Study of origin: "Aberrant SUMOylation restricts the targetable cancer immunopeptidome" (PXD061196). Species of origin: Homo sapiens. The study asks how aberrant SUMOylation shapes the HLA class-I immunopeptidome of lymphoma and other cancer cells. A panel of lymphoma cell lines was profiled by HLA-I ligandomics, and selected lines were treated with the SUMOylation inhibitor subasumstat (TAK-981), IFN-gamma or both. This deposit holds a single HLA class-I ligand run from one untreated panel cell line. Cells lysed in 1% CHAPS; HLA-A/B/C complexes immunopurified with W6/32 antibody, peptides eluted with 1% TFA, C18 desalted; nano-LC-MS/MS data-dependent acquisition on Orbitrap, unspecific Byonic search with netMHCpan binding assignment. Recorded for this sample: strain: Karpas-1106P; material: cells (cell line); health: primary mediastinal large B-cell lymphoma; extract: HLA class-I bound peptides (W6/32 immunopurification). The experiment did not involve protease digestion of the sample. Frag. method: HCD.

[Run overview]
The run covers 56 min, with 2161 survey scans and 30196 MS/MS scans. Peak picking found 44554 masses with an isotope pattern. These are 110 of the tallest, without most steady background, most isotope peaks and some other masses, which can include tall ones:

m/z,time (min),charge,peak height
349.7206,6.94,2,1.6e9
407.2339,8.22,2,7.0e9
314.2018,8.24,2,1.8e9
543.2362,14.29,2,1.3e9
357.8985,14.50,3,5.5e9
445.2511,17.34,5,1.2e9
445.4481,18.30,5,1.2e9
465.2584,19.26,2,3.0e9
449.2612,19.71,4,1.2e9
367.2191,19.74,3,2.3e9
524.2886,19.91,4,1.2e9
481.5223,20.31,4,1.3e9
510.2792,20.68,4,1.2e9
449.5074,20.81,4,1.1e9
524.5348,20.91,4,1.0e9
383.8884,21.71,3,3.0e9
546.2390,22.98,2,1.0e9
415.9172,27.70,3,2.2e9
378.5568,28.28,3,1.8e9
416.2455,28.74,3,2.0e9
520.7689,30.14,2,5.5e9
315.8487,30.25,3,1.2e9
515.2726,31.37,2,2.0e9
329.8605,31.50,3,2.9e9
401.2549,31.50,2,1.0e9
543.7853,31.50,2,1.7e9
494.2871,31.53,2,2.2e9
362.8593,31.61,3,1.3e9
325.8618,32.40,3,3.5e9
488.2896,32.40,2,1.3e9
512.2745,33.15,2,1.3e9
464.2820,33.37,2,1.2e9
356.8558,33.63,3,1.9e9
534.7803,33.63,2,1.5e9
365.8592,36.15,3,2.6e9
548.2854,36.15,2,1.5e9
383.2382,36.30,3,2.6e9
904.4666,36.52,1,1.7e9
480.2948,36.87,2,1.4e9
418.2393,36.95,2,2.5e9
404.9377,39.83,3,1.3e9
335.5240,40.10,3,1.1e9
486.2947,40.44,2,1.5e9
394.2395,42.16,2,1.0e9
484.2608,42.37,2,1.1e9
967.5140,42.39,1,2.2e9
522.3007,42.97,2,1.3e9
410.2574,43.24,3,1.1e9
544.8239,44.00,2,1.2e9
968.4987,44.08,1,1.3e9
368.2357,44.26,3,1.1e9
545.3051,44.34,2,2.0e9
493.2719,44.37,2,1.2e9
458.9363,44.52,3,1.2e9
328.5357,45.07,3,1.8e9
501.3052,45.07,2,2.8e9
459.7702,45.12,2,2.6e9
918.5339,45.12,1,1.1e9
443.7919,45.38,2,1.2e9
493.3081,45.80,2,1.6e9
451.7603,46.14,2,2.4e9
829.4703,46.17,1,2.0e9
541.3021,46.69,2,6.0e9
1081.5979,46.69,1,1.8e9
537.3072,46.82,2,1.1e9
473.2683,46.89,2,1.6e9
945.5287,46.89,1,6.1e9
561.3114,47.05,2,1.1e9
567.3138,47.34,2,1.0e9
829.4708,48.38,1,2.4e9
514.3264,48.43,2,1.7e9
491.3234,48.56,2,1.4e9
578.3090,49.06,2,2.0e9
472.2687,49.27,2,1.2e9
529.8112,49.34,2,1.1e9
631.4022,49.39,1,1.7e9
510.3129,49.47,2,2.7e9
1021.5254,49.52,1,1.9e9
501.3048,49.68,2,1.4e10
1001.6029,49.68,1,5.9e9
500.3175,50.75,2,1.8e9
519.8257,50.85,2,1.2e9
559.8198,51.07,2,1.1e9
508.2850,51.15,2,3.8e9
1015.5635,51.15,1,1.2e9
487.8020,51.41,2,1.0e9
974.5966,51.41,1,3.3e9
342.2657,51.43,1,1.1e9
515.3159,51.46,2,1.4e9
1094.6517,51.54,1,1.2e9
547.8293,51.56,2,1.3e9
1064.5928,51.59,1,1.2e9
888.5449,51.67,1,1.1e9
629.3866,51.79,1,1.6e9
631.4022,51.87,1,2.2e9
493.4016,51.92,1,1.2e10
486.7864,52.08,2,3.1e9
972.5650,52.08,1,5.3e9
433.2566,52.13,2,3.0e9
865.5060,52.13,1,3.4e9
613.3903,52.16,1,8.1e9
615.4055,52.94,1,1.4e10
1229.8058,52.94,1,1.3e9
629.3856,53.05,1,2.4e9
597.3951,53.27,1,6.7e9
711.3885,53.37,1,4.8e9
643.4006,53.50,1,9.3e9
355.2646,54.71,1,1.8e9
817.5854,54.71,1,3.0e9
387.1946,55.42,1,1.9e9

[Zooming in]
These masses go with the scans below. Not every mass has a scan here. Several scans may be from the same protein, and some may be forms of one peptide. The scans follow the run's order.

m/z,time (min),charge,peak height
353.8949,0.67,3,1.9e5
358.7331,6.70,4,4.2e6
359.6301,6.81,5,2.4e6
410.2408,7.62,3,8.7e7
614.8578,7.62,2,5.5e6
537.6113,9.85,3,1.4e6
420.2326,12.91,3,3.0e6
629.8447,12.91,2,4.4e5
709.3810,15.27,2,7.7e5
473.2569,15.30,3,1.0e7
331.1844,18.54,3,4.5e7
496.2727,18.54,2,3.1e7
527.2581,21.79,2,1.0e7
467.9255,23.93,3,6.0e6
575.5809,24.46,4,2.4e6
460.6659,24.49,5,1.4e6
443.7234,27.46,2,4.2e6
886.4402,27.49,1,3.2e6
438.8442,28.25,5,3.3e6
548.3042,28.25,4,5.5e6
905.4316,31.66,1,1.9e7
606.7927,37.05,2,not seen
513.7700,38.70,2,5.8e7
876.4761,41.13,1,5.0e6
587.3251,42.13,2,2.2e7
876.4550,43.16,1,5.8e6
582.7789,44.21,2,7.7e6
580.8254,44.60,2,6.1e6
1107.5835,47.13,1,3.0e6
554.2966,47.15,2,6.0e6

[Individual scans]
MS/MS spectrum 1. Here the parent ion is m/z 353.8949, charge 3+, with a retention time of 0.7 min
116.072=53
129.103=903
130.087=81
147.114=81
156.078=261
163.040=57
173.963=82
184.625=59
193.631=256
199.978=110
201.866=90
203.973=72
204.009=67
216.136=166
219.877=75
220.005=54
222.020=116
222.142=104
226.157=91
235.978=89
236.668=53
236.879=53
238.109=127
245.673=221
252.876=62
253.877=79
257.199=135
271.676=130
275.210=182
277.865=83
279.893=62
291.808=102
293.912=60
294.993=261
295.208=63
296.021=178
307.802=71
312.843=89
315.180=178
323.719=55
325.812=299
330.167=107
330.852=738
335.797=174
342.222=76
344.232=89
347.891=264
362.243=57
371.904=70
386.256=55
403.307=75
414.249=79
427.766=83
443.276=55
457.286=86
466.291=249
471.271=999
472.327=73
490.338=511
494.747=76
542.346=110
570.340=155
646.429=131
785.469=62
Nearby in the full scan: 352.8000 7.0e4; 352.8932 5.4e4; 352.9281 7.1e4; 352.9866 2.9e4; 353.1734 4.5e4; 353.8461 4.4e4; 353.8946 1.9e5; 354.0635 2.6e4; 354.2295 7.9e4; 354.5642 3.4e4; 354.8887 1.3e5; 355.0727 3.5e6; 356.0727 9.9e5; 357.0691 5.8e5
Match: GRTVGVSKKK (prob. 0.99)
Interpreted peaks: 129.103 -> y_1-H2O, 130.087 -> y_1-NH3, 147.114 -> y_1, 236.668 -> y_4-H2O²⁺, 245.673 -> y_4²⁺, 257.199 -> y_2-H2O, 275.210 -> y_2, 295.208 -> y_5²⁺, 315.180 -> b_3, 323.719 -> y_6²⁺, 344.232 -> internal SKK, 347.891 -> precursor-H2O³⁺, 386.256 -> a_4, 403.307 -> y_3, 414.249 -> b_4, 443.276 -> a_5, 457.286 -> b_9²⁺, 471.271 -> b_5, 472.327 -> y_4-H2O, 490.338 -> y_4, 542.346 -> a_6, 570.340 -> b_6, 646.429 -> y_6, 785.469 -> b_8

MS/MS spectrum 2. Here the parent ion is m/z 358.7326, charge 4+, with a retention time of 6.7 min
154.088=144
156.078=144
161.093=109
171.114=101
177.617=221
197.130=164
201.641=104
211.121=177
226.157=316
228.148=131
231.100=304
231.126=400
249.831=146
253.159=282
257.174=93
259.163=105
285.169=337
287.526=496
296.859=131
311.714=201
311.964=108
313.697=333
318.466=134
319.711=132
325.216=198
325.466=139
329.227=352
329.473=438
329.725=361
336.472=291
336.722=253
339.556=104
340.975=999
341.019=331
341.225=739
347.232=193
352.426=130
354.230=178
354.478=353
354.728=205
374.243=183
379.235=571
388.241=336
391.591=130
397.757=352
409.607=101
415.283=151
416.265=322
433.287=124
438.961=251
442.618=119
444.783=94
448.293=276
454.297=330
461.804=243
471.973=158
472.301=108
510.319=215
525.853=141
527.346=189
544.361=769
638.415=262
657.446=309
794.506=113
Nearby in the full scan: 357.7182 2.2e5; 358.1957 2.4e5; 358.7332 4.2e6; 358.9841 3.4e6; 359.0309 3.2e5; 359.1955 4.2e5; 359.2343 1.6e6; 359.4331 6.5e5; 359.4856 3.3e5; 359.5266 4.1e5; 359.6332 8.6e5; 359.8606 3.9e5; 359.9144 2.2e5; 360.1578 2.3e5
Match: ARGPKKHLKRVAA (prob. 0.99)
Interpreted peaks: 161.093 -> y_2, 171.114 -> internal VA, 211.121 -> b_2-NH3, 226.157 -> internal PK, 228.148 -> b_2, 257.174 -> a_3, 259.163 -> b_7³⁺, 285.169 -> b_3, 296.859 -> b_8³⁺, 319.711 -> b_6²⁺, 329.227 -> y_6²⁺, 339.556 -> b_9³⁺, 340.975 -> y_12⁴⁺, 341.225 -> y_12⁴⁺ 13C, 354.230 -> precursor-H2O⁴⁺, 354.478 -> precursor-NH3⁴⁺, 354.728 -> precursor-NH3⁴⁺ 13C, 379.235 -> b_7-H2O²⁺, 388.241 -> b_7²⁺, 391.591 -> b_10³⁺, 397.757 -> y_7²⁺, 416.265 -> y_4, 444.783 -> b_8²⁺, 448.293 -> b_12³⁺, 454.297 -> y_12³⁺, 461.804 -> y_8²⁺, 510.319 -> b_5, 525.853 -> y_9²⁺, 544.361 -> y_5, 638.415 -> b_6, 657.446 -> y_6, 794.506 -> y_7

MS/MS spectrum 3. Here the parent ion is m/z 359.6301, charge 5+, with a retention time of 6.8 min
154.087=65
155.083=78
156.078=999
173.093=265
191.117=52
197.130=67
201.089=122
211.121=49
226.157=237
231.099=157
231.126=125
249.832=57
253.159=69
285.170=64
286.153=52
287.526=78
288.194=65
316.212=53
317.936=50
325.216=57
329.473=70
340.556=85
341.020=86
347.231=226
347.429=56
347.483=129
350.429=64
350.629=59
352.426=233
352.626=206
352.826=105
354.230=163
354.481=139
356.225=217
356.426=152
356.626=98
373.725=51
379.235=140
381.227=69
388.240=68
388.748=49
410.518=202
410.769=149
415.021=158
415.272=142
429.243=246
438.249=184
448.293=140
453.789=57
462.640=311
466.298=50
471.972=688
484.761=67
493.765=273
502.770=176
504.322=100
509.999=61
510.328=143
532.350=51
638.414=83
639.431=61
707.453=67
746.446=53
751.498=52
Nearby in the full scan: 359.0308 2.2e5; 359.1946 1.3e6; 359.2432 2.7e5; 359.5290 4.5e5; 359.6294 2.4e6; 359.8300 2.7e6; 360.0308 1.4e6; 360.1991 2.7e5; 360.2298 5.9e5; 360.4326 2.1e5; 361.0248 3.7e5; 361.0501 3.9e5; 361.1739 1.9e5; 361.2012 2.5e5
Compared with scan 2, this peptide measures about 362.21 Da heavier. The peaks in common include that scan's b_3, b_6, b_7²⁺ and b_12³⁺. Moved by the same mass, divided by the ion's charge: that scan's y_6²⁺ to 510.328 (y_9²⁺ here).
Match: ARGPKKHLKRVAAPKH (prob. 0.99)
Interpreted peaks: 156.078 -> y_1, 191.117 -> y_3²⁺, 211.121 -> b_2-NH3, 285.170 -> b_3, 340.556 -> y_9³⁺, 356.225 -> precursor-NH3⁵⁺, 356.426 -> precursor-NH3⁵⁺ 13C, 356.626 -> precursor-NH3⁵⁺ 13C2, 379.235 -> b_7-H2O²⁺, 381.227 -> y_3, 388.240 -> b_7²⁺, 448.293 -> b_12³⁺, 453.789 -> y_8²⁺, 471.972 -> b_13³⁺, 504.322 -> b_14³⁺, 510.328 -> y_9²⁺, 638.414 -> b_6, 707.453 -> b_13²⁺

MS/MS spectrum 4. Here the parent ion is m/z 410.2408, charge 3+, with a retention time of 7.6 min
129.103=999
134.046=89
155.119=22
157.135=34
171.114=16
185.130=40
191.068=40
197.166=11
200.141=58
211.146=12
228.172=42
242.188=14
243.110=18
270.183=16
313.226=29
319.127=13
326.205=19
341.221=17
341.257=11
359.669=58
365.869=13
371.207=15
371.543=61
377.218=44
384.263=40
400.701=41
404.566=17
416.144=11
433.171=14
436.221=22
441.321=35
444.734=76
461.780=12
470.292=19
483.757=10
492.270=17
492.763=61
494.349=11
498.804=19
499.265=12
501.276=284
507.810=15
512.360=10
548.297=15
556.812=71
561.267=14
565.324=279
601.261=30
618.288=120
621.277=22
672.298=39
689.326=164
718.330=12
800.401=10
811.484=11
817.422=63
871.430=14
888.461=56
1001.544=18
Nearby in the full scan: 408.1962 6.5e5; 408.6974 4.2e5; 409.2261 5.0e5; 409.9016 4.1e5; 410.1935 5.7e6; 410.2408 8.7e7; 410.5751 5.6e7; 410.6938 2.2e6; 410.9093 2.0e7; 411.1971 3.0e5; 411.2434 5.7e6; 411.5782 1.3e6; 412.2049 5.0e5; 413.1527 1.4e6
Match: VKLAKAGKNQGD (prob. 0.99)
Interpreted peaks: 134.046 -> y_1, 157.135 -> internal LA-CO, 185.130 -> internal LA, 191.068 -> y_2, 200.141 -> internal AK, 211.146 -> b_2-NH3, 228.172 -> b_2, 242.188 -> internal KL, 243.110 -> internal NQ, 313.226 -> internal KLA, 319.127 -> y_3, 341.257 -> b_3, 371.207 -> internal KNQ, 377.218 -> y_11³⁺, 384.263 -> internal LAKA, 400.701 -> y_8-NH3²⁺, 404.566 -> precursor-NH3³⁺, 416.144 -> y_4-NH3, 433.171 -> y_4, 436.221 -> y_9-NH3²⁺, 441.321 -> internal KLAK, 444.734 -> y_9²⁺, 492.270 -> y_10-H2O²⁺, 492.763 -> y_10-NH3²⁺, 501.276 -> y_10²⁺, 556.812 -> y_11-NH3²⁺, 561.267 -> y_5, 565.324 -> y_11²⁺, 601.261 -> y_6-NH3, 618.288 -> y_6, 672.298 -> y_7-NH3, 689.326 -> y_7, 800.401 -> y_8-NH3, 817.422 -> y_8, 871.430 -> y_9-NH3, 888.461 -> y_9, 1001.544 -> y_10

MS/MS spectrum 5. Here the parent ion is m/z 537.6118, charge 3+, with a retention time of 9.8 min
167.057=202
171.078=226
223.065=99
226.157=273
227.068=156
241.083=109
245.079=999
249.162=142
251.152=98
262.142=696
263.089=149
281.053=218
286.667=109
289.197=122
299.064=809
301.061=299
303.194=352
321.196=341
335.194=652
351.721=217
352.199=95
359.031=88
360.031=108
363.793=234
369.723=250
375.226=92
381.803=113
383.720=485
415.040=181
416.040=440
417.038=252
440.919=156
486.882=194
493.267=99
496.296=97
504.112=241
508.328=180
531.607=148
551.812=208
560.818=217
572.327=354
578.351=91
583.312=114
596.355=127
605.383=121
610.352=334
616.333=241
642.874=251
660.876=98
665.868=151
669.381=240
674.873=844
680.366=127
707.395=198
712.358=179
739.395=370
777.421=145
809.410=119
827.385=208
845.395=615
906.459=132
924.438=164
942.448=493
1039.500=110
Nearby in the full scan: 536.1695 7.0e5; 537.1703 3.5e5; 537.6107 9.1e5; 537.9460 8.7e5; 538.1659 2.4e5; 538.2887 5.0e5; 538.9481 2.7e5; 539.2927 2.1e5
Match: PKKM[Oxidation]APPPKEVEED (prob. 0.99)
Interpreted peaks: 226.157 -> b_2, 245.079 -> y_2-H2O, 263.089 -> y_2, 286.667 -> b_5²⁺, 335.194 -> b_6²⁺, 383.720 -> b_7²⁺, 496.296 -> b_9²⁺, 508.328 -> b_5-CH4SO, 531.607 -> precursor-H2O³⁺, 551.812 -> b_10-H2O²⁺, 560.818 -> b_10²⁺, 572.327 -> b_5, 583.312 -> internal PKEVE, 605.383 -> b_6-CH4SO, 610.352 -> b_11²⁺, 665.868 -> b_12-H2O²⁺, 669.381 -> b_6, 674.873 -> b_12²⁺, 680.366 -> internal PPKEVE, 712.358 -> internal PKEVEE, 739.395 -> b_13²⁺, 827.385 -> y_7-H2O, 845.395 -> y_7, 924.438 -> y_8-H2O, 942.448 -> y_8, 1039.500 -> y_9

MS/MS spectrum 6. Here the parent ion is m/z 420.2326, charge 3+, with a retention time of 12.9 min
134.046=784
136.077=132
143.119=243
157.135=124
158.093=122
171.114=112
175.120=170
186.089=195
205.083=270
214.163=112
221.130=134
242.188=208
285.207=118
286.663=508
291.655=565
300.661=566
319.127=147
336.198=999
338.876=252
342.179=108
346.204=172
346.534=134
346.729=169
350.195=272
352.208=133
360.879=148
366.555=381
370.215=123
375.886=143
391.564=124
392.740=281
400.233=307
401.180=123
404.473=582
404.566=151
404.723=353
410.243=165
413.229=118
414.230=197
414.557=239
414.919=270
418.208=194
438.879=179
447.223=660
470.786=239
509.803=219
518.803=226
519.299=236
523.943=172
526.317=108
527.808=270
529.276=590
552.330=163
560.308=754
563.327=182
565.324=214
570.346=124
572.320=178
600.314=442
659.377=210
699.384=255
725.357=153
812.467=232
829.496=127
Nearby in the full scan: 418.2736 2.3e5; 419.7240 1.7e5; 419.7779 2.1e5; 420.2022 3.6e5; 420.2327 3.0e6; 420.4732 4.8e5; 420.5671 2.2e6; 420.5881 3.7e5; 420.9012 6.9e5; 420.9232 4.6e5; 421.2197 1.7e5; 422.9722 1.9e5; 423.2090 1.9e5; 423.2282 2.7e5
Match: [Acetyl]-SDRKAVIKNAD (prob. 0.99)
Interpreted peaks: 134.046 -> y_1, 143.119 -> internal AV-CO, 158.093 -> internal NA-CO, 171.114 -> internal AV, 186.089 -> internal NA, 205.083 -> y_2, 242.188 -> internal IK, 285.207 -> internal RK, 291.655 -> b_5-H2O²⁺, 300.661 -> b_5²⁺, 319.127 -> y_3, 338.876 -> y_9³⁺, 350.195 -> b_6²⁺, 400.233 -> internal DRK, 401.180 -> b_3, 414.230 -> precursor-H2O³⁺, 414.557 -> precursor-NH3³⁺, 447.223 -> y_4, 470.786 -> b_8²⁺, 518.803 -> b_9-H2O²⁺, 519.299 -> b_9-NH3²⁺, 527.808 -> b_9²⁺, 529.276 -> b_4, 560.308 -> y_5, 563.327 -> b_10²⁺, 565.324 -> y_10²⁺, 572.320 -> a_5, 600.314 -> b_5, 659.377 -> y_6, 699.384 -> b_6, 812.467 -> b_7

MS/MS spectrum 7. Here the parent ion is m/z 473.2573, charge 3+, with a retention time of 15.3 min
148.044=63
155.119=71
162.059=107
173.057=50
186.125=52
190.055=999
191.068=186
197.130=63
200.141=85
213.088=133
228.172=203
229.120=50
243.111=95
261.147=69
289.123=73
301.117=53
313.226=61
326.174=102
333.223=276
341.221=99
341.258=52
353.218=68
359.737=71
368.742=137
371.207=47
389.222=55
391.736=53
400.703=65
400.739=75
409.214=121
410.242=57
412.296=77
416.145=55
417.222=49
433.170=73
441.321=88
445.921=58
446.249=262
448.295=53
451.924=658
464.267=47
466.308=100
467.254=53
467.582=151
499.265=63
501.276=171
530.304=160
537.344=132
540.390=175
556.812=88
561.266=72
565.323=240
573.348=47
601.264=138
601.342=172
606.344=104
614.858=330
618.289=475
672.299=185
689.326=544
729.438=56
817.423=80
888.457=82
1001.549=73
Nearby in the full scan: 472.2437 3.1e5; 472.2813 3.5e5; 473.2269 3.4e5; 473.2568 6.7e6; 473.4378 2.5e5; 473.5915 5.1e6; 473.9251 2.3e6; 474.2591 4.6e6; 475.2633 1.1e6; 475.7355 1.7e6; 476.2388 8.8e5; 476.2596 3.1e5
Relative to scan 4, this peptide measures about 189.05 Da heavier. Shared peaks include that scan's y_5, y_6, y_7, y_8, y_9, y_10, y_10²⁺ and y_11²⁺. Shifted by that mass: that scan's b_2 to 417.222 (b_3 here), b_3 to 530.304 (b_4 here).
Match: [Acetyl]-M[Oxidation]VKLAKAGKNQGD (prob. 0.99)
Interpreted peaks: 162.059 -> a_1, 173.057 -> y_2-H2O, 186.125 -> internal GK, 190.055 -> b_1, 191.068 -> y_2, 200.141 -> internal AK, 228.172 -> internal VK, 243.111 -> internal NQ, 289.123 -> b_2, 301.117 -> y_3-H2O, 313.226 -> internal KLA, 341.258 -> internal VKL, 353.218 -> b_3-CH4SO, 371.207 -> internal KNQ, 389.222 -> a_3, 391.736 -> b_7-H2O²⁺, 400.703 -> y_8-NH3²⁺, 400.739 -> b_7²⁺, 409.214 -> y_8²⁺, 410.242 -> y_12³⁺, 412.296 -> internal VKLA, 416.145 -> y_4-NH3, 417.222 -> b_3, 433.170 -> y_4, 441.321 -> internal KLAK, 451.924 -> precursor-CH4SO³⁺, 466.308 -> b_4-CH4SO, 467.254 -> precursor-H2O³⁺, 467.582 -> precursor-NH3³⁺, 501.276 -> y_10²⁺, 530.304 -> b_4, 537.344 -> b_5-CH4SO, 556.812 -> y_11-NH3²⁺, 561.266 -> y_5, 565.323 -> y_11²⁺, 573.348 -> a_5, 601.264 -> y_6-NH3, 601.342 -> b_5, 606.344 -> y_12-NH3²⁺, 614.858 -> y_12²⁺, 618.289 -> y_6, 672.299 -> y_7-NH3, 689.326 -> y_7, 729.438 -> b_6, 817.423 -> y_8, 888.457 -> y_9, 1001.549 -> y_10

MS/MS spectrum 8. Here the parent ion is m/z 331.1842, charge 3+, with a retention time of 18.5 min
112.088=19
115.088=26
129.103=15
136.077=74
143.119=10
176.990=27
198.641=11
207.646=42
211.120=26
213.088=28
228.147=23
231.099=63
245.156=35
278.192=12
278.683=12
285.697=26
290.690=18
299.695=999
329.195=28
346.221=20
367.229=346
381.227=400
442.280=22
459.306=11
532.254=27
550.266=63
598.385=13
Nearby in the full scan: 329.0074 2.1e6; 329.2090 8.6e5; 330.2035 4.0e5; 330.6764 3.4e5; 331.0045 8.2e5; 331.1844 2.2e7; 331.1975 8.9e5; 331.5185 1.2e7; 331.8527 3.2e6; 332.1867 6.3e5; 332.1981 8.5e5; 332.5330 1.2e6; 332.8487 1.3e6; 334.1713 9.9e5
Match: ARTIRYPD (prob. 0.99)
Interpreted peaks: 112.088 -> immonium R-NH3, 136.077 -> immonium Y, 211.120 -> b_2-NH3, 213.088 -> y_2-H2O, 228.147 -> b_2, 231.099 -> y_2, 290.690 -> b_5-H2O²⁺, 299.695 -> b_5²⁺, 329.195 -> b_3, 381.227 -> b_6²⁺, 442.280 -> b_4, 532.254 -> y_4-H2O, 550.266 -> y_4, 598.385 -> b_5

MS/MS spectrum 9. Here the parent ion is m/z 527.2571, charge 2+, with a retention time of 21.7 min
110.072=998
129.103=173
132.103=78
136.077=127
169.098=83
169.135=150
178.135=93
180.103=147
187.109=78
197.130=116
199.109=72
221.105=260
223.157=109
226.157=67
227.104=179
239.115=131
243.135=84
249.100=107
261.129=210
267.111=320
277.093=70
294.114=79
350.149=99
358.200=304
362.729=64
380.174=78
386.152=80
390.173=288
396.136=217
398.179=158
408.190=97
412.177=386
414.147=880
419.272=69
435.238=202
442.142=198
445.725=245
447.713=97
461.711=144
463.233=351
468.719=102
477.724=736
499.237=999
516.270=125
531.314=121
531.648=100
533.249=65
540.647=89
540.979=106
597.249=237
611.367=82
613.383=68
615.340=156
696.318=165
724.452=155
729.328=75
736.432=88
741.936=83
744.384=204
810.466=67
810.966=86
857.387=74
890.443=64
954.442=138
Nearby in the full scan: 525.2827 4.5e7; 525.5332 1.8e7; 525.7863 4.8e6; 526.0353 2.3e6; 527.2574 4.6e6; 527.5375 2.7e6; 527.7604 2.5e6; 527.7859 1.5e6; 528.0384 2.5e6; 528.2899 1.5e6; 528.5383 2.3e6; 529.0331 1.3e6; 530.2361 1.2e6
Match: VPQSHM[Oxidation]PEI (prob. 0.98)
Interpreted peaks: 110.072 -> immonium H, 132.103 -> y_1, 169.135 -> a_2, 197.130 -> b_2, 243.135 -> y_2-H2O, 358.200 -> y_3, 445.725 -> y_8-CH4SO²⁺, 461.711 -> b_8²⁺, 468.719 -> y_8-H2O²⁺, 477.724 -> y_8²⁺, 597.249 -> internal PQSHM[Oxidation], 696.318 -> b_6, 729.328 -> y_6, 857.387 -> y_7, 890.443 -> y_8-CH4SO, 954.442 -> y_8

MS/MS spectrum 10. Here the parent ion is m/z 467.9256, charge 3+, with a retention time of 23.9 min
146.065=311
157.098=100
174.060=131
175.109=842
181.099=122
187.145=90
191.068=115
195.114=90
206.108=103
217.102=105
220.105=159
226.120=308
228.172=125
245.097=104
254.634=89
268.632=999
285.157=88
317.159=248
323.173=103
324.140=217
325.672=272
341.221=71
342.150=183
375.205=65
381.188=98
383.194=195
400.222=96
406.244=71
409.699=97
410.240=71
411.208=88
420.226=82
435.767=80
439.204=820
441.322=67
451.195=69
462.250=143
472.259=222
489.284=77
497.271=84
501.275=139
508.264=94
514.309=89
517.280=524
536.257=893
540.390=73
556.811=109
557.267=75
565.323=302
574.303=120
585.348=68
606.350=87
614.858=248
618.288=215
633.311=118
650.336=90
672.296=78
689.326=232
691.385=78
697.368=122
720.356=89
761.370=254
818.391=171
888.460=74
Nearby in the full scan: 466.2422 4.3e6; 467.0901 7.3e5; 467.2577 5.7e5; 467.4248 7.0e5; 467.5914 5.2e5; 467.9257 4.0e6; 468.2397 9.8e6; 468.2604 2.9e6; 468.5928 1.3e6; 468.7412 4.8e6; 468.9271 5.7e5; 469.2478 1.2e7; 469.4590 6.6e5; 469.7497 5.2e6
Against scan 7, this peptide measures about 16.00 Da lighter. Shared peaks include scan 7's y_2, y_6, y_7, y_9, y_10²⁺, y_11²⁺, y_12²⁺ and y_12³⁺. Shifted by that mass: scan 7's b_1 to 174.060, b_4 to 514.309, b_5 to 585.348.
Match: [Acetyl]-MVKLAKAGKNQGD (prob. 0.99)
Interpreted peaks: 146.065 -> a_1, 174.060 -> b_1, 191.068 -> y_2, 410.240 -> y_12³⁺, 441.322 -> internal KLAK, 462.250 -> precursor-NH3³⁺, 501.275 -> y_10²⁺, 514.309 -> b_4, 556.811 -> y_11-NH3²⁺, 565.323 -> y_11²⁺, 585.348 -> b_5, 606.350 -> b_11²⁺, 614.858 -> y_12²⁺, 618.288 -> y_6, 672.296 -> y_7-NH3, 689.326 -> y_7, 888.460 -> y_9

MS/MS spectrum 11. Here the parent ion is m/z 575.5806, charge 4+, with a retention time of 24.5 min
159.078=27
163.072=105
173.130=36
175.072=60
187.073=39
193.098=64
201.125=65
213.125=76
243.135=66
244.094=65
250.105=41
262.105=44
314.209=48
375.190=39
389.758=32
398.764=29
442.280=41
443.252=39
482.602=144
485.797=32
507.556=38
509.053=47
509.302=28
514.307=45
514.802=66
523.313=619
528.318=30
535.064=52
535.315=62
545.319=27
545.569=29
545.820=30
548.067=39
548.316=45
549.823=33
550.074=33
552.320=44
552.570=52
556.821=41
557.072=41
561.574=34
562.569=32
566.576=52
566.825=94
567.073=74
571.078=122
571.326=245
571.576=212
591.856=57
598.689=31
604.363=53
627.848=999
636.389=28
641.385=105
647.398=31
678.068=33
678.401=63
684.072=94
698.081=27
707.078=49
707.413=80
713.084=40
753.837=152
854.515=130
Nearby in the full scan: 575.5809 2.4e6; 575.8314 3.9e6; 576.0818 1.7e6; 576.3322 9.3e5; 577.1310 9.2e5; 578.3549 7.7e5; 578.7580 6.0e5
Match: GIRLTIAEERDKRLAAKQSSG (prob. 0.90)
Interpreted peaks: 163.072 -> y_2, 175.072 -> internal SS, 250.105 -> y_3, 482.602 -> y_13³⁺, 514.307 -> y_10-H2O²⁺, 514.802 -> y_10-NH3²⁺, 523.313 -> y_10²⁺, 571.078 -> precursor-H2O⁴⁺, 571.326 -> precursor-NH3⁴⁺, 571.576 -> precursor-NH3⁴⁺ 13C, 598.689 -> b_16³⁺, 627.848 -> b_11²⁺, 641.385 -> b_17³⁺, 684.072 -> b_18³⁺, 713.084 -> b_19³⁺, 854.515 -> b_8

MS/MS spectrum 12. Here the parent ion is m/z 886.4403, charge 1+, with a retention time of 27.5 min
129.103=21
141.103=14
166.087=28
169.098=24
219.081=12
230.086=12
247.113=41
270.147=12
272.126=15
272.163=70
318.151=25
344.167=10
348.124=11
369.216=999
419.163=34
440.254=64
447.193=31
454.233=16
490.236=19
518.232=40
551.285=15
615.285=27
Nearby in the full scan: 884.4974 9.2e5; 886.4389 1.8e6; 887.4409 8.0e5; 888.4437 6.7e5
Match: VM[Oxidation]AEAPPGV (prob. 0.99)
Interpreted peaks: 141.103 -> internal AP-CO, 169.098 -> internal AP, 219.081 -> internal M[Oxidation]A, 247.113 -> b_2, 272.126 -> internal AEA, 272.163 -> y_3, 318.151 -> b_3, 348.124 -> internal M[Oxidation]AE, 369.216 -> y_4, 419.163 -> internal M[Oxidation]AEA, 440.254 -> y_5, 447.193 -> b_4, 454.233 -> b_5-CH4SO, 490.236 -> a_5, 518.232 -> b_5, 551.285 -> y_6-H2O, 615.285 -> b_6

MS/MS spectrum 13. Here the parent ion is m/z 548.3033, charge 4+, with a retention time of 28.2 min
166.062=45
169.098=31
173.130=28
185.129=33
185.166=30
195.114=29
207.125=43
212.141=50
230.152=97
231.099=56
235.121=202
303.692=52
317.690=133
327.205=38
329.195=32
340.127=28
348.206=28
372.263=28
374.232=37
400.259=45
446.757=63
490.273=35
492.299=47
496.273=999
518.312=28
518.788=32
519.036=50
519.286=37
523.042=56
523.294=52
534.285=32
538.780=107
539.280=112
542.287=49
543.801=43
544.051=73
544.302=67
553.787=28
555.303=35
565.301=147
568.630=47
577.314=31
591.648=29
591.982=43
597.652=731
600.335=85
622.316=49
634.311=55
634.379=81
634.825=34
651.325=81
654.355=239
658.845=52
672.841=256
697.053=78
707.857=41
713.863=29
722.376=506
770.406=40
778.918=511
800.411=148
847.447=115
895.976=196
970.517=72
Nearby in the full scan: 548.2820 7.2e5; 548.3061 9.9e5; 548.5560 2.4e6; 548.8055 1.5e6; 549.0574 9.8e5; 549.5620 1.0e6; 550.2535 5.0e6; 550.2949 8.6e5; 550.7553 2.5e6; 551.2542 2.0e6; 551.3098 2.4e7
Match: TKGIPHLVTHDARTIRYPD (prob. 0.99)
Interpreted peaks: 207.125 -> internal PH-CO, 212.141 -> b_2-H2O, 230.152 -> b_2, 231.099 -> y_2, 235.121 -> internal PH, 317.690 -> b_6²⁺, 329.195 -> internal ART, 348.206 -> internal IPH, 372.263 -> a_4, 374.232 -> b_7²⁺, 400.259 -> b_4, 496.273 -> y_8²⁺, 523.042 -> y_18⁴⁺, 523.294 -> y_18⁴⁺ 13C, 543.801 -> precursor-H2O⁴⁺, 544.051 -> precursor-NH3⁴⁺, 544.302 -> precursor-NH3⁴⁺ 13C, 553.787 -> y_9²⁺, 565.301 -> y_14³⁺, 597.652 -> y_15³⁺, 600.335 -> b_11²⁺, 622.316 -> y_10²⁺, 654.355 -> y_17³⁺, 672.841 -> y_11²⁺, 697.053 -> y_18³⁺, 713.863 -> y_12-NH3²⁺, 722.376 -> y_12²⁺, 770.406 -> y_13-NH3²⁺, 778.918 -> y_13²⁺, 847.447 -> y_14²⁺, 895.976 -> y_15²⁺

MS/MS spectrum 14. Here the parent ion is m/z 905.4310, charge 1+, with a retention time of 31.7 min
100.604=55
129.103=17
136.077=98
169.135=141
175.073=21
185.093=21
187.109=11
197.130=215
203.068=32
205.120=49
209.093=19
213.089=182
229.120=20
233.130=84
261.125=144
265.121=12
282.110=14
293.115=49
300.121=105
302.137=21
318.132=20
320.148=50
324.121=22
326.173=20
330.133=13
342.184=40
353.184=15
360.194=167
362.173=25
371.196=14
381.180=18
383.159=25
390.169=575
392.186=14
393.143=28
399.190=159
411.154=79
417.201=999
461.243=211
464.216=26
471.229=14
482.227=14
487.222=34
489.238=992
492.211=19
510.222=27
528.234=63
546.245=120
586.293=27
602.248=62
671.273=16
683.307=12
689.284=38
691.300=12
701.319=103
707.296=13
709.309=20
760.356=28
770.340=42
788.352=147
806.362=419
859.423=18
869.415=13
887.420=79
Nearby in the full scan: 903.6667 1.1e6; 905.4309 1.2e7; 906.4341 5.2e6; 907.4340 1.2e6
Match: VPYEPDSV (prob. 0.99)
Interpreted peaks: 136.077 -> immonium Y, 169.135 -> a_2, 175.073 -> internal DS-CO, 185.093 -> internal PD-CO, 187.109 -> y_2-H2O, 197.130 -> b_2, 203.068 -> internal DS, 205.120 -> y_2, 213.089 -> internal PD, 233.130 -> internal PY-CO, 261.125 -> internal PY, 265.121 -> internal YE-CO, 282.110 -> internal PDS-H2O, 293.115 -> internal YE, 300.121 -> internal PDS, 302.137 -> y_3-H2O, 320.148 -> y_3, 360.194 -> b_3, 390.169 -> internal PYE, 399.190 -> y_4-H2O, 417.201 -> y_4, 461.243 -> a_4, 471.229 -> b_4-H2O, 487.222 -> internal PYEP, 489.238 -> b_4, 528.234 -> y_5-H2O, 546.245 -> y_5, 586.293 -> b_5, 602.248 -> internal PYEPD, 683.307 -> b_6-H2O, 689.284 -> internal PYEPDS, 691.300 -> y_6-H2O, 701.319 -> b_6, 709.309 -> y_6, 760.356 -> a_7, 770.340 -> b_7-H2O, 788.352 -> b_7, 806.362 -> y_7, 887.420 -> precursor-H2O

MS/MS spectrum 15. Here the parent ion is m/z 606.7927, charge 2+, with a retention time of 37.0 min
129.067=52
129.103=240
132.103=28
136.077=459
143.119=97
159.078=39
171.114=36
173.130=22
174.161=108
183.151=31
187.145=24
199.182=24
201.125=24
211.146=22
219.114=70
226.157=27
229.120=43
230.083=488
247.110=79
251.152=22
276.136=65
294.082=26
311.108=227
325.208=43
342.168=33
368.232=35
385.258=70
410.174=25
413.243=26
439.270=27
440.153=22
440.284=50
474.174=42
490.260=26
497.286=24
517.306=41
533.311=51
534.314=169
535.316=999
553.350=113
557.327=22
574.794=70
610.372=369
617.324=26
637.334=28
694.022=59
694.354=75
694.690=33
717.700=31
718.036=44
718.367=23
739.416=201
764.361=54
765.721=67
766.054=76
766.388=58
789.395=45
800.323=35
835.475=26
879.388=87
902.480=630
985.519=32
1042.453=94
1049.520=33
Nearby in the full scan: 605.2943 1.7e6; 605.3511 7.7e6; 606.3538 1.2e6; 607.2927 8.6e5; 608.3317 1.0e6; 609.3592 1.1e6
Match: YM[Oxidation]YEGPAPRI (prob. 0.99)
Interpreted peaks: 132.103 -> y_1, 136.077 -> immonium Y, 247.110 -> b_2-CH4SO, 311.108 -> b_2, 368.232 -> y_3-NH3, 385.258 -> y_3, 410.174 -> b_3-CH4SO, 439.270 -> y_4-NH3, 440.153 -> internal M[Oxidation]YE, 474.174 -> b_3, 553.350 -> y_5, 574.794 -> precursor-CH4SO²⁺, 610.372 -> y_6, 739.416 -> y_7, 902.480 -> y_8, 985.519 -> y_9-CH4SO, 1049.520 -> y_9

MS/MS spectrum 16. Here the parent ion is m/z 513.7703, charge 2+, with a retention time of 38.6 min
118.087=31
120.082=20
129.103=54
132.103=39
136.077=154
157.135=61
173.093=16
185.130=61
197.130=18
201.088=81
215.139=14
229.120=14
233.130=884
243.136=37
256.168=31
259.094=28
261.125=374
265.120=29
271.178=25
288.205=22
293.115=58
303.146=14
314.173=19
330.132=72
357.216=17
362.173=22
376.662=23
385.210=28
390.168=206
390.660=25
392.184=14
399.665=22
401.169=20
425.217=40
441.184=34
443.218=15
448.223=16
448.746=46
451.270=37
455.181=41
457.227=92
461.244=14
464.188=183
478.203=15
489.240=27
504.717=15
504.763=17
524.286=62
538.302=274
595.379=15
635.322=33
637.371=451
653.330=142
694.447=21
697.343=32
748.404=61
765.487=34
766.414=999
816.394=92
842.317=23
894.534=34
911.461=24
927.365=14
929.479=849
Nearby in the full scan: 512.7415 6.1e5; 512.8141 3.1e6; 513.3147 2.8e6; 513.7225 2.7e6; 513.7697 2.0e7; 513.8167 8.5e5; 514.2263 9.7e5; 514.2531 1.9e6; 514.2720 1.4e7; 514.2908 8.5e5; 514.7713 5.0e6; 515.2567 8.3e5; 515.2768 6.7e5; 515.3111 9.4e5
Match: PYEVSYRI (prob. 0.99)
Interpreted peaks: 132.103 -> y_1, 136.077 -> immonium Y, 229.120 -> internal EV, 233.130 -> a_2, 261.125 -> b_2, 265.120 -> internal YE-CO, 271.178 -> y_2-NH3, 288.205 -> y_2, 293.115 -> internal YE, 362.173 -> a_3, 390.168 -> b_3, 392.184 -> internal YEV, 448.223 -> b_7²⁺, 451.270 -> y_3, 461.244 -> a_4, 489.240 -> b_4, 504.763 -> precursor-H2O²⁺, 538.302 -> y_4, 637.371 -> y_5, 748.404 -> y_6-H2O, 766.414 -> y_6, 911.461 -> y_7-H2O, 929.479 -> y_7

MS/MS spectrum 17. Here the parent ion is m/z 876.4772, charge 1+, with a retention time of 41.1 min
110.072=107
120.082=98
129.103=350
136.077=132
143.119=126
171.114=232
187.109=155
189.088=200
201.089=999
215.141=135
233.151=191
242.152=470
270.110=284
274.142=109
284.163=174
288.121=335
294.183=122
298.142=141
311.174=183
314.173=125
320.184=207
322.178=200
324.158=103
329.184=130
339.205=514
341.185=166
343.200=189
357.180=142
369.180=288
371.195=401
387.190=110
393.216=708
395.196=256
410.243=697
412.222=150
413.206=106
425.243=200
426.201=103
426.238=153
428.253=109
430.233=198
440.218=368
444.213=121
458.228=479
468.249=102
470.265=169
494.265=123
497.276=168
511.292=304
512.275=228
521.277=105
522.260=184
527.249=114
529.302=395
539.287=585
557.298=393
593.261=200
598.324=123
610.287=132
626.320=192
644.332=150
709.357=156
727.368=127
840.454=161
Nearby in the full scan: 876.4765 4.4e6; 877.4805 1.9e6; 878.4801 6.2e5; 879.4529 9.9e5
Match: GLAESVSTL (prob. 0.99)
Interpreted peaks: 143.119 -> a_2, 171.114 -> b_2, 215.141 -> y_2-H2O, 233.151 -> y_2, 242.152 -> b_3, 270.110 -> internal AES-H2O, 274.142 -> internal SVS, 288.121 -> internal AES, 314.173 -> internal LAE, 320.184 -> y_3, 343.200 -> a_4, 371.195 -> b_4, 387.190 -> internal AESV, 430.233 -> a_5, 440.218 -> b_5-H2O, 458.228 -> b_5, 529.302 -> a_6, 539.287 -> b_6-H2O, 557.298 -> b_6, 626.320 -> b_7-H2O, 644.332 -> b_7, 727.368 -> b_8-H2O

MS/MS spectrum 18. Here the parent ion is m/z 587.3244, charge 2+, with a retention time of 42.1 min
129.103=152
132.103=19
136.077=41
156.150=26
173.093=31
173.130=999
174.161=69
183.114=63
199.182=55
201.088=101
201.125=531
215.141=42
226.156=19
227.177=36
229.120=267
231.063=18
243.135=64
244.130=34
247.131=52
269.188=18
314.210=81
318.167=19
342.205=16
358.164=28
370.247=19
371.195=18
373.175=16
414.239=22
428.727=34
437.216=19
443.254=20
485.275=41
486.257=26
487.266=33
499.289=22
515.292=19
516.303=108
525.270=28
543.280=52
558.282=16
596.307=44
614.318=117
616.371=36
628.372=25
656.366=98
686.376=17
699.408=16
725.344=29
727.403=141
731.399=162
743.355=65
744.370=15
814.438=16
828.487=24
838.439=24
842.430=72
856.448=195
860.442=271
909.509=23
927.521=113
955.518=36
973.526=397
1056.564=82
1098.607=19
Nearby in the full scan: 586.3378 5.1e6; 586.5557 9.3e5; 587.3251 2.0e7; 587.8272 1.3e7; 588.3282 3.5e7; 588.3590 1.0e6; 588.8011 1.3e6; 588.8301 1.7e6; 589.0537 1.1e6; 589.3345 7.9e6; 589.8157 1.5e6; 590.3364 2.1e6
Match: SLLEDKGLAEV (prob. 0.99)
Interpreted peaks: 173.093 -> internal AE-CO, 173.130 -> a_2, 183.114 -> b_2-H2O, 199.182 -> internal LL-CO, 201.088 -> internal AE, 201.125 -> b_2, 215.141 -> internal LE-CO, 227.177 -> internal LL, 229.120 -> y_2-H2O, 243.135 -> internal LE, 244.130 -> internal DK, 247.131 -> y_2, 314.210 -> b_3, 318.167 -> y_3, 358.164 -> internal LED, 370.247 -> internal KGLA, 371.195 -> internal GLAE, 373.175 -> internal EDK, 414.239 -> internal DKGL, 443.254 -> b_4, 486.257 -> internal LEDK, 487.266 -> y_9²⁺, 558.282 -> b_5, 616.371 -> y_6, 686.376 -> b_6, 731.399 -> y_7, 842.430 -> y_8-H2O, 860.442 -> y_8, 909.509 -> b_9-H2O, 927.521 -> b_9, 955.518 -> y_9-H2O, 973.526 -> y_9, 1056.564 -> b_10

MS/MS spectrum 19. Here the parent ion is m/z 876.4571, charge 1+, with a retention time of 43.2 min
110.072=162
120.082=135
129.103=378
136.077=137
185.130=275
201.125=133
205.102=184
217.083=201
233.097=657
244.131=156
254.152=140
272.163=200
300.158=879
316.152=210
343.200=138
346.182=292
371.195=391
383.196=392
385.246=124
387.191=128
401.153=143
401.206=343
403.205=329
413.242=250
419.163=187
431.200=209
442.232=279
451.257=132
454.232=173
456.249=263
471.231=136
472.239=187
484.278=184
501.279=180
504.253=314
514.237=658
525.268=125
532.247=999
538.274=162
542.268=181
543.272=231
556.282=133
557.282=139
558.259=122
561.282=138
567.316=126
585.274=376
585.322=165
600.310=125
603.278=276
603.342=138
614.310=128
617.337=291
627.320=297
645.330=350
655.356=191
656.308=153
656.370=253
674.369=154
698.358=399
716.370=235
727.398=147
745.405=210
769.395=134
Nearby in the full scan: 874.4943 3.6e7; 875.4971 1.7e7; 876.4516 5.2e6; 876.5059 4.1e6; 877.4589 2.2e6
Match: TMIGEIAAA (prob. 0.99)
Interpreted peaks: 205.102 -> a_2, 233.097 -> b_2, 300.158 -> internal IGE, 346.182 -> b_3, 371.195 -> internal GEIA, 403.205 -> b_4, 413.242 -> internal IGEI, 431.200 -> internal MIGE, 456.249 -> y_5-H2O, 504.253 -> a_5, 514.237 -> b_5-H2O, 532.247 -> b_5, 617.337 -> a_6, 627.320 -> b_6-H2O, 645.330 -> b_6, 698.358 -> b_7-H2O, 716.370 -> b_7, 769.395 -> b_8-H2O

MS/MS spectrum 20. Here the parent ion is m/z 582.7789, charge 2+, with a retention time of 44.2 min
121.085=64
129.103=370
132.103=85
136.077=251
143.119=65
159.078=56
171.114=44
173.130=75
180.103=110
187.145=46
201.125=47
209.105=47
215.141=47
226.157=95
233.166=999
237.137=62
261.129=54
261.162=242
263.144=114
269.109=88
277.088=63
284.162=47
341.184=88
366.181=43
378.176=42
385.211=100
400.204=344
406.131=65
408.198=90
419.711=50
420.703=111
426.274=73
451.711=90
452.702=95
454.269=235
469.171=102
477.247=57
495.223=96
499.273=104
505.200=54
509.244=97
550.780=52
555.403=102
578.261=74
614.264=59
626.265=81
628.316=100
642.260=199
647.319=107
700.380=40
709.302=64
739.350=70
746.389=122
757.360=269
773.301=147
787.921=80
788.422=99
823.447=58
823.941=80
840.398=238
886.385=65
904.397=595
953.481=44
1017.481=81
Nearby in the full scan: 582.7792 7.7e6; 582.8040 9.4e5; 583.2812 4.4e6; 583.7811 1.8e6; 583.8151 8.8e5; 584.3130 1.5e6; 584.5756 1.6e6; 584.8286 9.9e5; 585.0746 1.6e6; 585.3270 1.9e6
Match: FLM[Oxidation]EEVHMI (prob. 0.99)
Interpreted peaks: 132.103 -> y_1, 233.166 -> a_2, 237.137 -> internal VH, 261.129 -> internal LM[Oxidation], 261.162 -> b_2, 263.144 -> y_2, 269.109 -> internal HM, 277.088 -> internal M[Oxidation]E, 366.181 -> internal EVH, 400.204 -> y_3, 406.131 -> internal M[Oxidation]EE, 408.198 -> b_3, 420.703 -> y_7-CH4SO²⁺, 451.711 -> b_7²⁺, 452.702 -> y_7²⁺, 477.247 -> y_8-CH4SO²⁺, 495.223 -> internal EEVH, 499.273 -> y_4, 505.200 -> internal M[Oxidation]EEV, 509.244 -> y_8²⁺, 550.780 -> precursor-CH4SO²⁺, 628.316 -> y_5, 739.350 -> y_6-H2O, 757.360 -> y_6, 840.398 -> y_7-CH4SO, 886.385 -> y_7-H2O, 904.397 -> y_7, 953.481 -> y_8-CH4SO, 1017.481 -> y_8

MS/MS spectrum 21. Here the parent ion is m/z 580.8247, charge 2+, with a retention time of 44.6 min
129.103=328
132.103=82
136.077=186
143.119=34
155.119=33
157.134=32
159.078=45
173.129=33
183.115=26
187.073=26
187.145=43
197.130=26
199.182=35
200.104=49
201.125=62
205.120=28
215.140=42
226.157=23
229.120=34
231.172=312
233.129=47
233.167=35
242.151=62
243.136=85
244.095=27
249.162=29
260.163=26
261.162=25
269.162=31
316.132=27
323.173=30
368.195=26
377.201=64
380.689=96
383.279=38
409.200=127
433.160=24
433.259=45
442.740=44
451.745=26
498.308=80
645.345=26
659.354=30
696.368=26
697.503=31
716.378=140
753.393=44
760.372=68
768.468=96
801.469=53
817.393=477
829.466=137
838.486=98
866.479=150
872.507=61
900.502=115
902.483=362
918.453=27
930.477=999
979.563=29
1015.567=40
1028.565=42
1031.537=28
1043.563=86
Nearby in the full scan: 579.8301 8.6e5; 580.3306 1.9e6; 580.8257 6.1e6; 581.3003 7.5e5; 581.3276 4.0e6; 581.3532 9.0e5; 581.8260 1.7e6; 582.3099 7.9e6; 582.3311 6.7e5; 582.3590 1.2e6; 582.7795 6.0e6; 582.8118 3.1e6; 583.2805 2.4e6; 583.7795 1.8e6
Match: RLLDM[Oxidation]DGIIV (prob. 0.99)
Interpreted peaks: 201.125 -> internal LD-CO, 229.120 -> internal LD, 231.172 -> y_2, 323.173 -> b_5²⁺, 380.689 -> b_6²⁺, 383.279 -> b_3, 409.200 -> b_7²⁺, 498.308 -> b_4, 645.345 -> b_5, 696.368 -> b_6-CH4SO, 753.393 -> b_7-CH4SO, 760.372 -> b_6, 817.393 -> b_7, 866.479 -> b_8-CH4SO, 902.483 -> a_8, 930.477 -> b_8, 979.563 -> b_9-CH4SO, 1015.567 -> a_9, 1043.563 -> b_9

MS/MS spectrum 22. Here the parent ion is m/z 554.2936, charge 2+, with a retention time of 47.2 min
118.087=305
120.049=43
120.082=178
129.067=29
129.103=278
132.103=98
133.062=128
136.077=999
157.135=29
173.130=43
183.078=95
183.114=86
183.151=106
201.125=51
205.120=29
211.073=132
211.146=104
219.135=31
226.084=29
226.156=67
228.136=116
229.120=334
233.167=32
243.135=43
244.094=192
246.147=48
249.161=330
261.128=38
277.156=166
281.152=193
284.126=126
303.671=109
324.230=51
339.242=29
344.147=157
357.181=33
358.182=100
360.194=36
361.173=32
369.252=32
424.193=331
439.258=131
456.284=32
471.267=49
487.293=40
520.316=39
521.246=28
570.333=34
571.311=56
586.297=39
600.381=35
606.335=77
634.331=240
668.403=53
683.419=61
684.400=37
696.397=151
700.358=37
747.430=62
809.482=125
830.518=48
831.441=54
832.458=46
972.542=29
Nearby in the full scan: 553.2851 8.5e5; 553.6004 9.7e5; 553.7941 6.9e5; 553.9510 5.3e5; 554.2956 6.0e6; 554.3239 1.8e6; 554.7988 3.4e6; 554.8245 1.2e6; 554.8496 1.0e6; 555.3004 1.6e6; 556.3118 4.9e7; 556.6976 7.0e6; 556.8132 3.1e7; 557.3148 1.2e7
Match: YLM[Oxidation]PIIDQV (prob. 0.99)
Interpreted peaks: 118.087 -> y_1, 136.077 -> immonium Y, 183.151 -> internal PI-CO, 211.146 -> internal PI, 228.136 -> y_2-H2O, 229.120 -> y_2-NH3, 244.094 -> internal DQ, 246.147 -> y_2, 249.161 -> a_2, 261.128 -> internal LM[Oxidation], 277.156 -> b_2, 324.230 -> internal PII, 344.147 -> y_3-NH3, 357.181 -> internal IDQ, 358.182 -> internal LM[Oxidation]P, 360.194 -> b_3-CH4SO, 361.173 -> y_3, 424.193 -> b_3, 439.258 -> internal PIID, 471.267 -> internal LM[Oxidation]PI, 521.246 -> b_4, 570.333 -> b_5-CH4SO, 606.335 -> a_5, 634.331 -> b_5, 683.419 -> b_6-CH4SO, 684.400 -> y_6, 831.441 -> y_7

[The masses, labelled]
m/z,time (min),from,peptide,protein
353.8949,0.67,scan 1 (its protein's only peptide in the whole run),GRTVGVSKKK,RPS18 (rests on one peptide)
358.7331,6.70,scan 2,ARGPKKHLKRVAA,RPS4X (or a close relative)
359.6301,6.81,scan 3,ARGPKKHLKRVAAPKH,RPS4X (or a close relative)
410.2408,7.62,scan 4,VKLAKAGKNQGD,NCL
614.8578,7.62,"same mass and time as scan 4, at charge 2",VKLAKAGKNQGD,NCL
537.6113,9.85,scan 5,PKKM[Oxidation]APPPKEVEED,NCL
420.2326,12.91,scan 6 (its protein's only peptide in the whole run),[Acetyl]-SDRKAVIKNAD,DYNLL2 (rests on one peptide)
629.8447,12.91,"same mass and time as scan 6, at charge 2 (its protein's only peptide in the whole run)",[Acetyl]-SDRKAVIKNAD,DYNLL2 (rests on one peptide)
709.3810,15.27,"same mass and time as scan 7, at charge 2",[Acetyl]-M[Oxidation]VKLAKAGKNQGD,NCL
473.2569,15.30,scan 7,[Acetyl]-M[Oxidation]VKLAKAGKNQGD,NCL
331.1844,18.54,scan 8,ARTIRYPD,RPS4X (or a close relative)
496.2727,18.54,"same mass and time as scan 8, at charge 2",ARTIRYPD,RPS4X (or a close relative)
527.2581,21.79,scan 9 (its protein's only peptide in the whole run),VPQSHM[Oxidation]PEI,NF1 (rests on one peptide)
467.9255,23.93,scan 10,[Acetyl]-MVKLAKAGKNQGD,NCL
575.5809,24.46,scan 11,GIRLTIAEERDKRLAAKQSSG,RPS4X (or a close relative)
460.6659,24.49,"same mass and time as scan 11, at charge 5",GIRLTIAEERDKRLAAKQSSG,RPS4X (or a close relative)
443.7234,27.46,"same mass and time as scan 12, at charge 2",VM[Oxidation]AEAPPGV,IST1
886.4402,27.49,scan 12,VM[Oxidation]AEAPPGV,IST1
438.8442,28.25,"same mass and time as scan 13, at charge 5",TKGIPHLVTHDARTIRYPD,RPS4X (or a close relative)
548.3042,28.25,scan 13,TKGIPHLVTHDARTIRYPD,RPS4X (or a close relative)
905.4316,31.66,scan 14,VPYEPDSV,IST1
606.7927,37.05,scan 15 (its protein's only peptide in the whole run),YM[Oxidation]YEGPAPRI,ENPP3 (rests on one peptide)
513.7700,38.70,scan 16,PYEVSYRI,BTG1 (or a close relative)
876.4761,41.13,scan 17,GLAESVSTL,IST1
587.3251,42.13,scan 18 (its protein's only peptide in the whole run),SLLEDKGLAEV,SCPEP1 (rests on one peptide)
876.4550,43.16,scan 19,TMIGEIAAA,BTG1
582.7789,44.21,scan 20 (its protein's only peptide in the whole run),FLM[Oxidation]EEVHMI,ABCC5 (rests on one peptide)
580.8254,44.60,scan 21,RLLDM[Oxidation]DGIIV,EIF3A
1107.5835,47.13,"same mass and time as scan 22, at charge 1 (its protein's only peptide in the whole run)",YLM[Oxidation]PIIDQV,TBC1D20 (rests on one peptide)
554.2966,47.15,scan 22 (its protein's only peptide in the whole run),YLM[Oxidation]PIIDQV,TBC1D20 (rests on one peptide)

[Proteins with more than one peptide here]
- Scans 2, 3, 8, 11 and 13: 5 peptides of Small ribosomal subunit protein eS4, X isoform (RPS4X, P62701). These scans cover residues 2-17, 133-151 and 243-263 of its 263 residues. Each could also come from a close relative.
- Scans 4, 5, 7 and 10: 3 peptides of Nucleolin (NCL, P19338). These scans cover residues 1-27 of its 710 residues.
- Scans 12, 14 and 17: 3 peptides of IST1 homolog (IST1, P53990). These scans cover residues 95-103 and 175-191 of its 364 residues.
- Scans 16 and 19: 2 peptides of Protein BTG1 (BTG1, P62324). These scans cover residues 10-18 and 108-115 of its 171 residues. 1 of the peptides could also come from a close relative.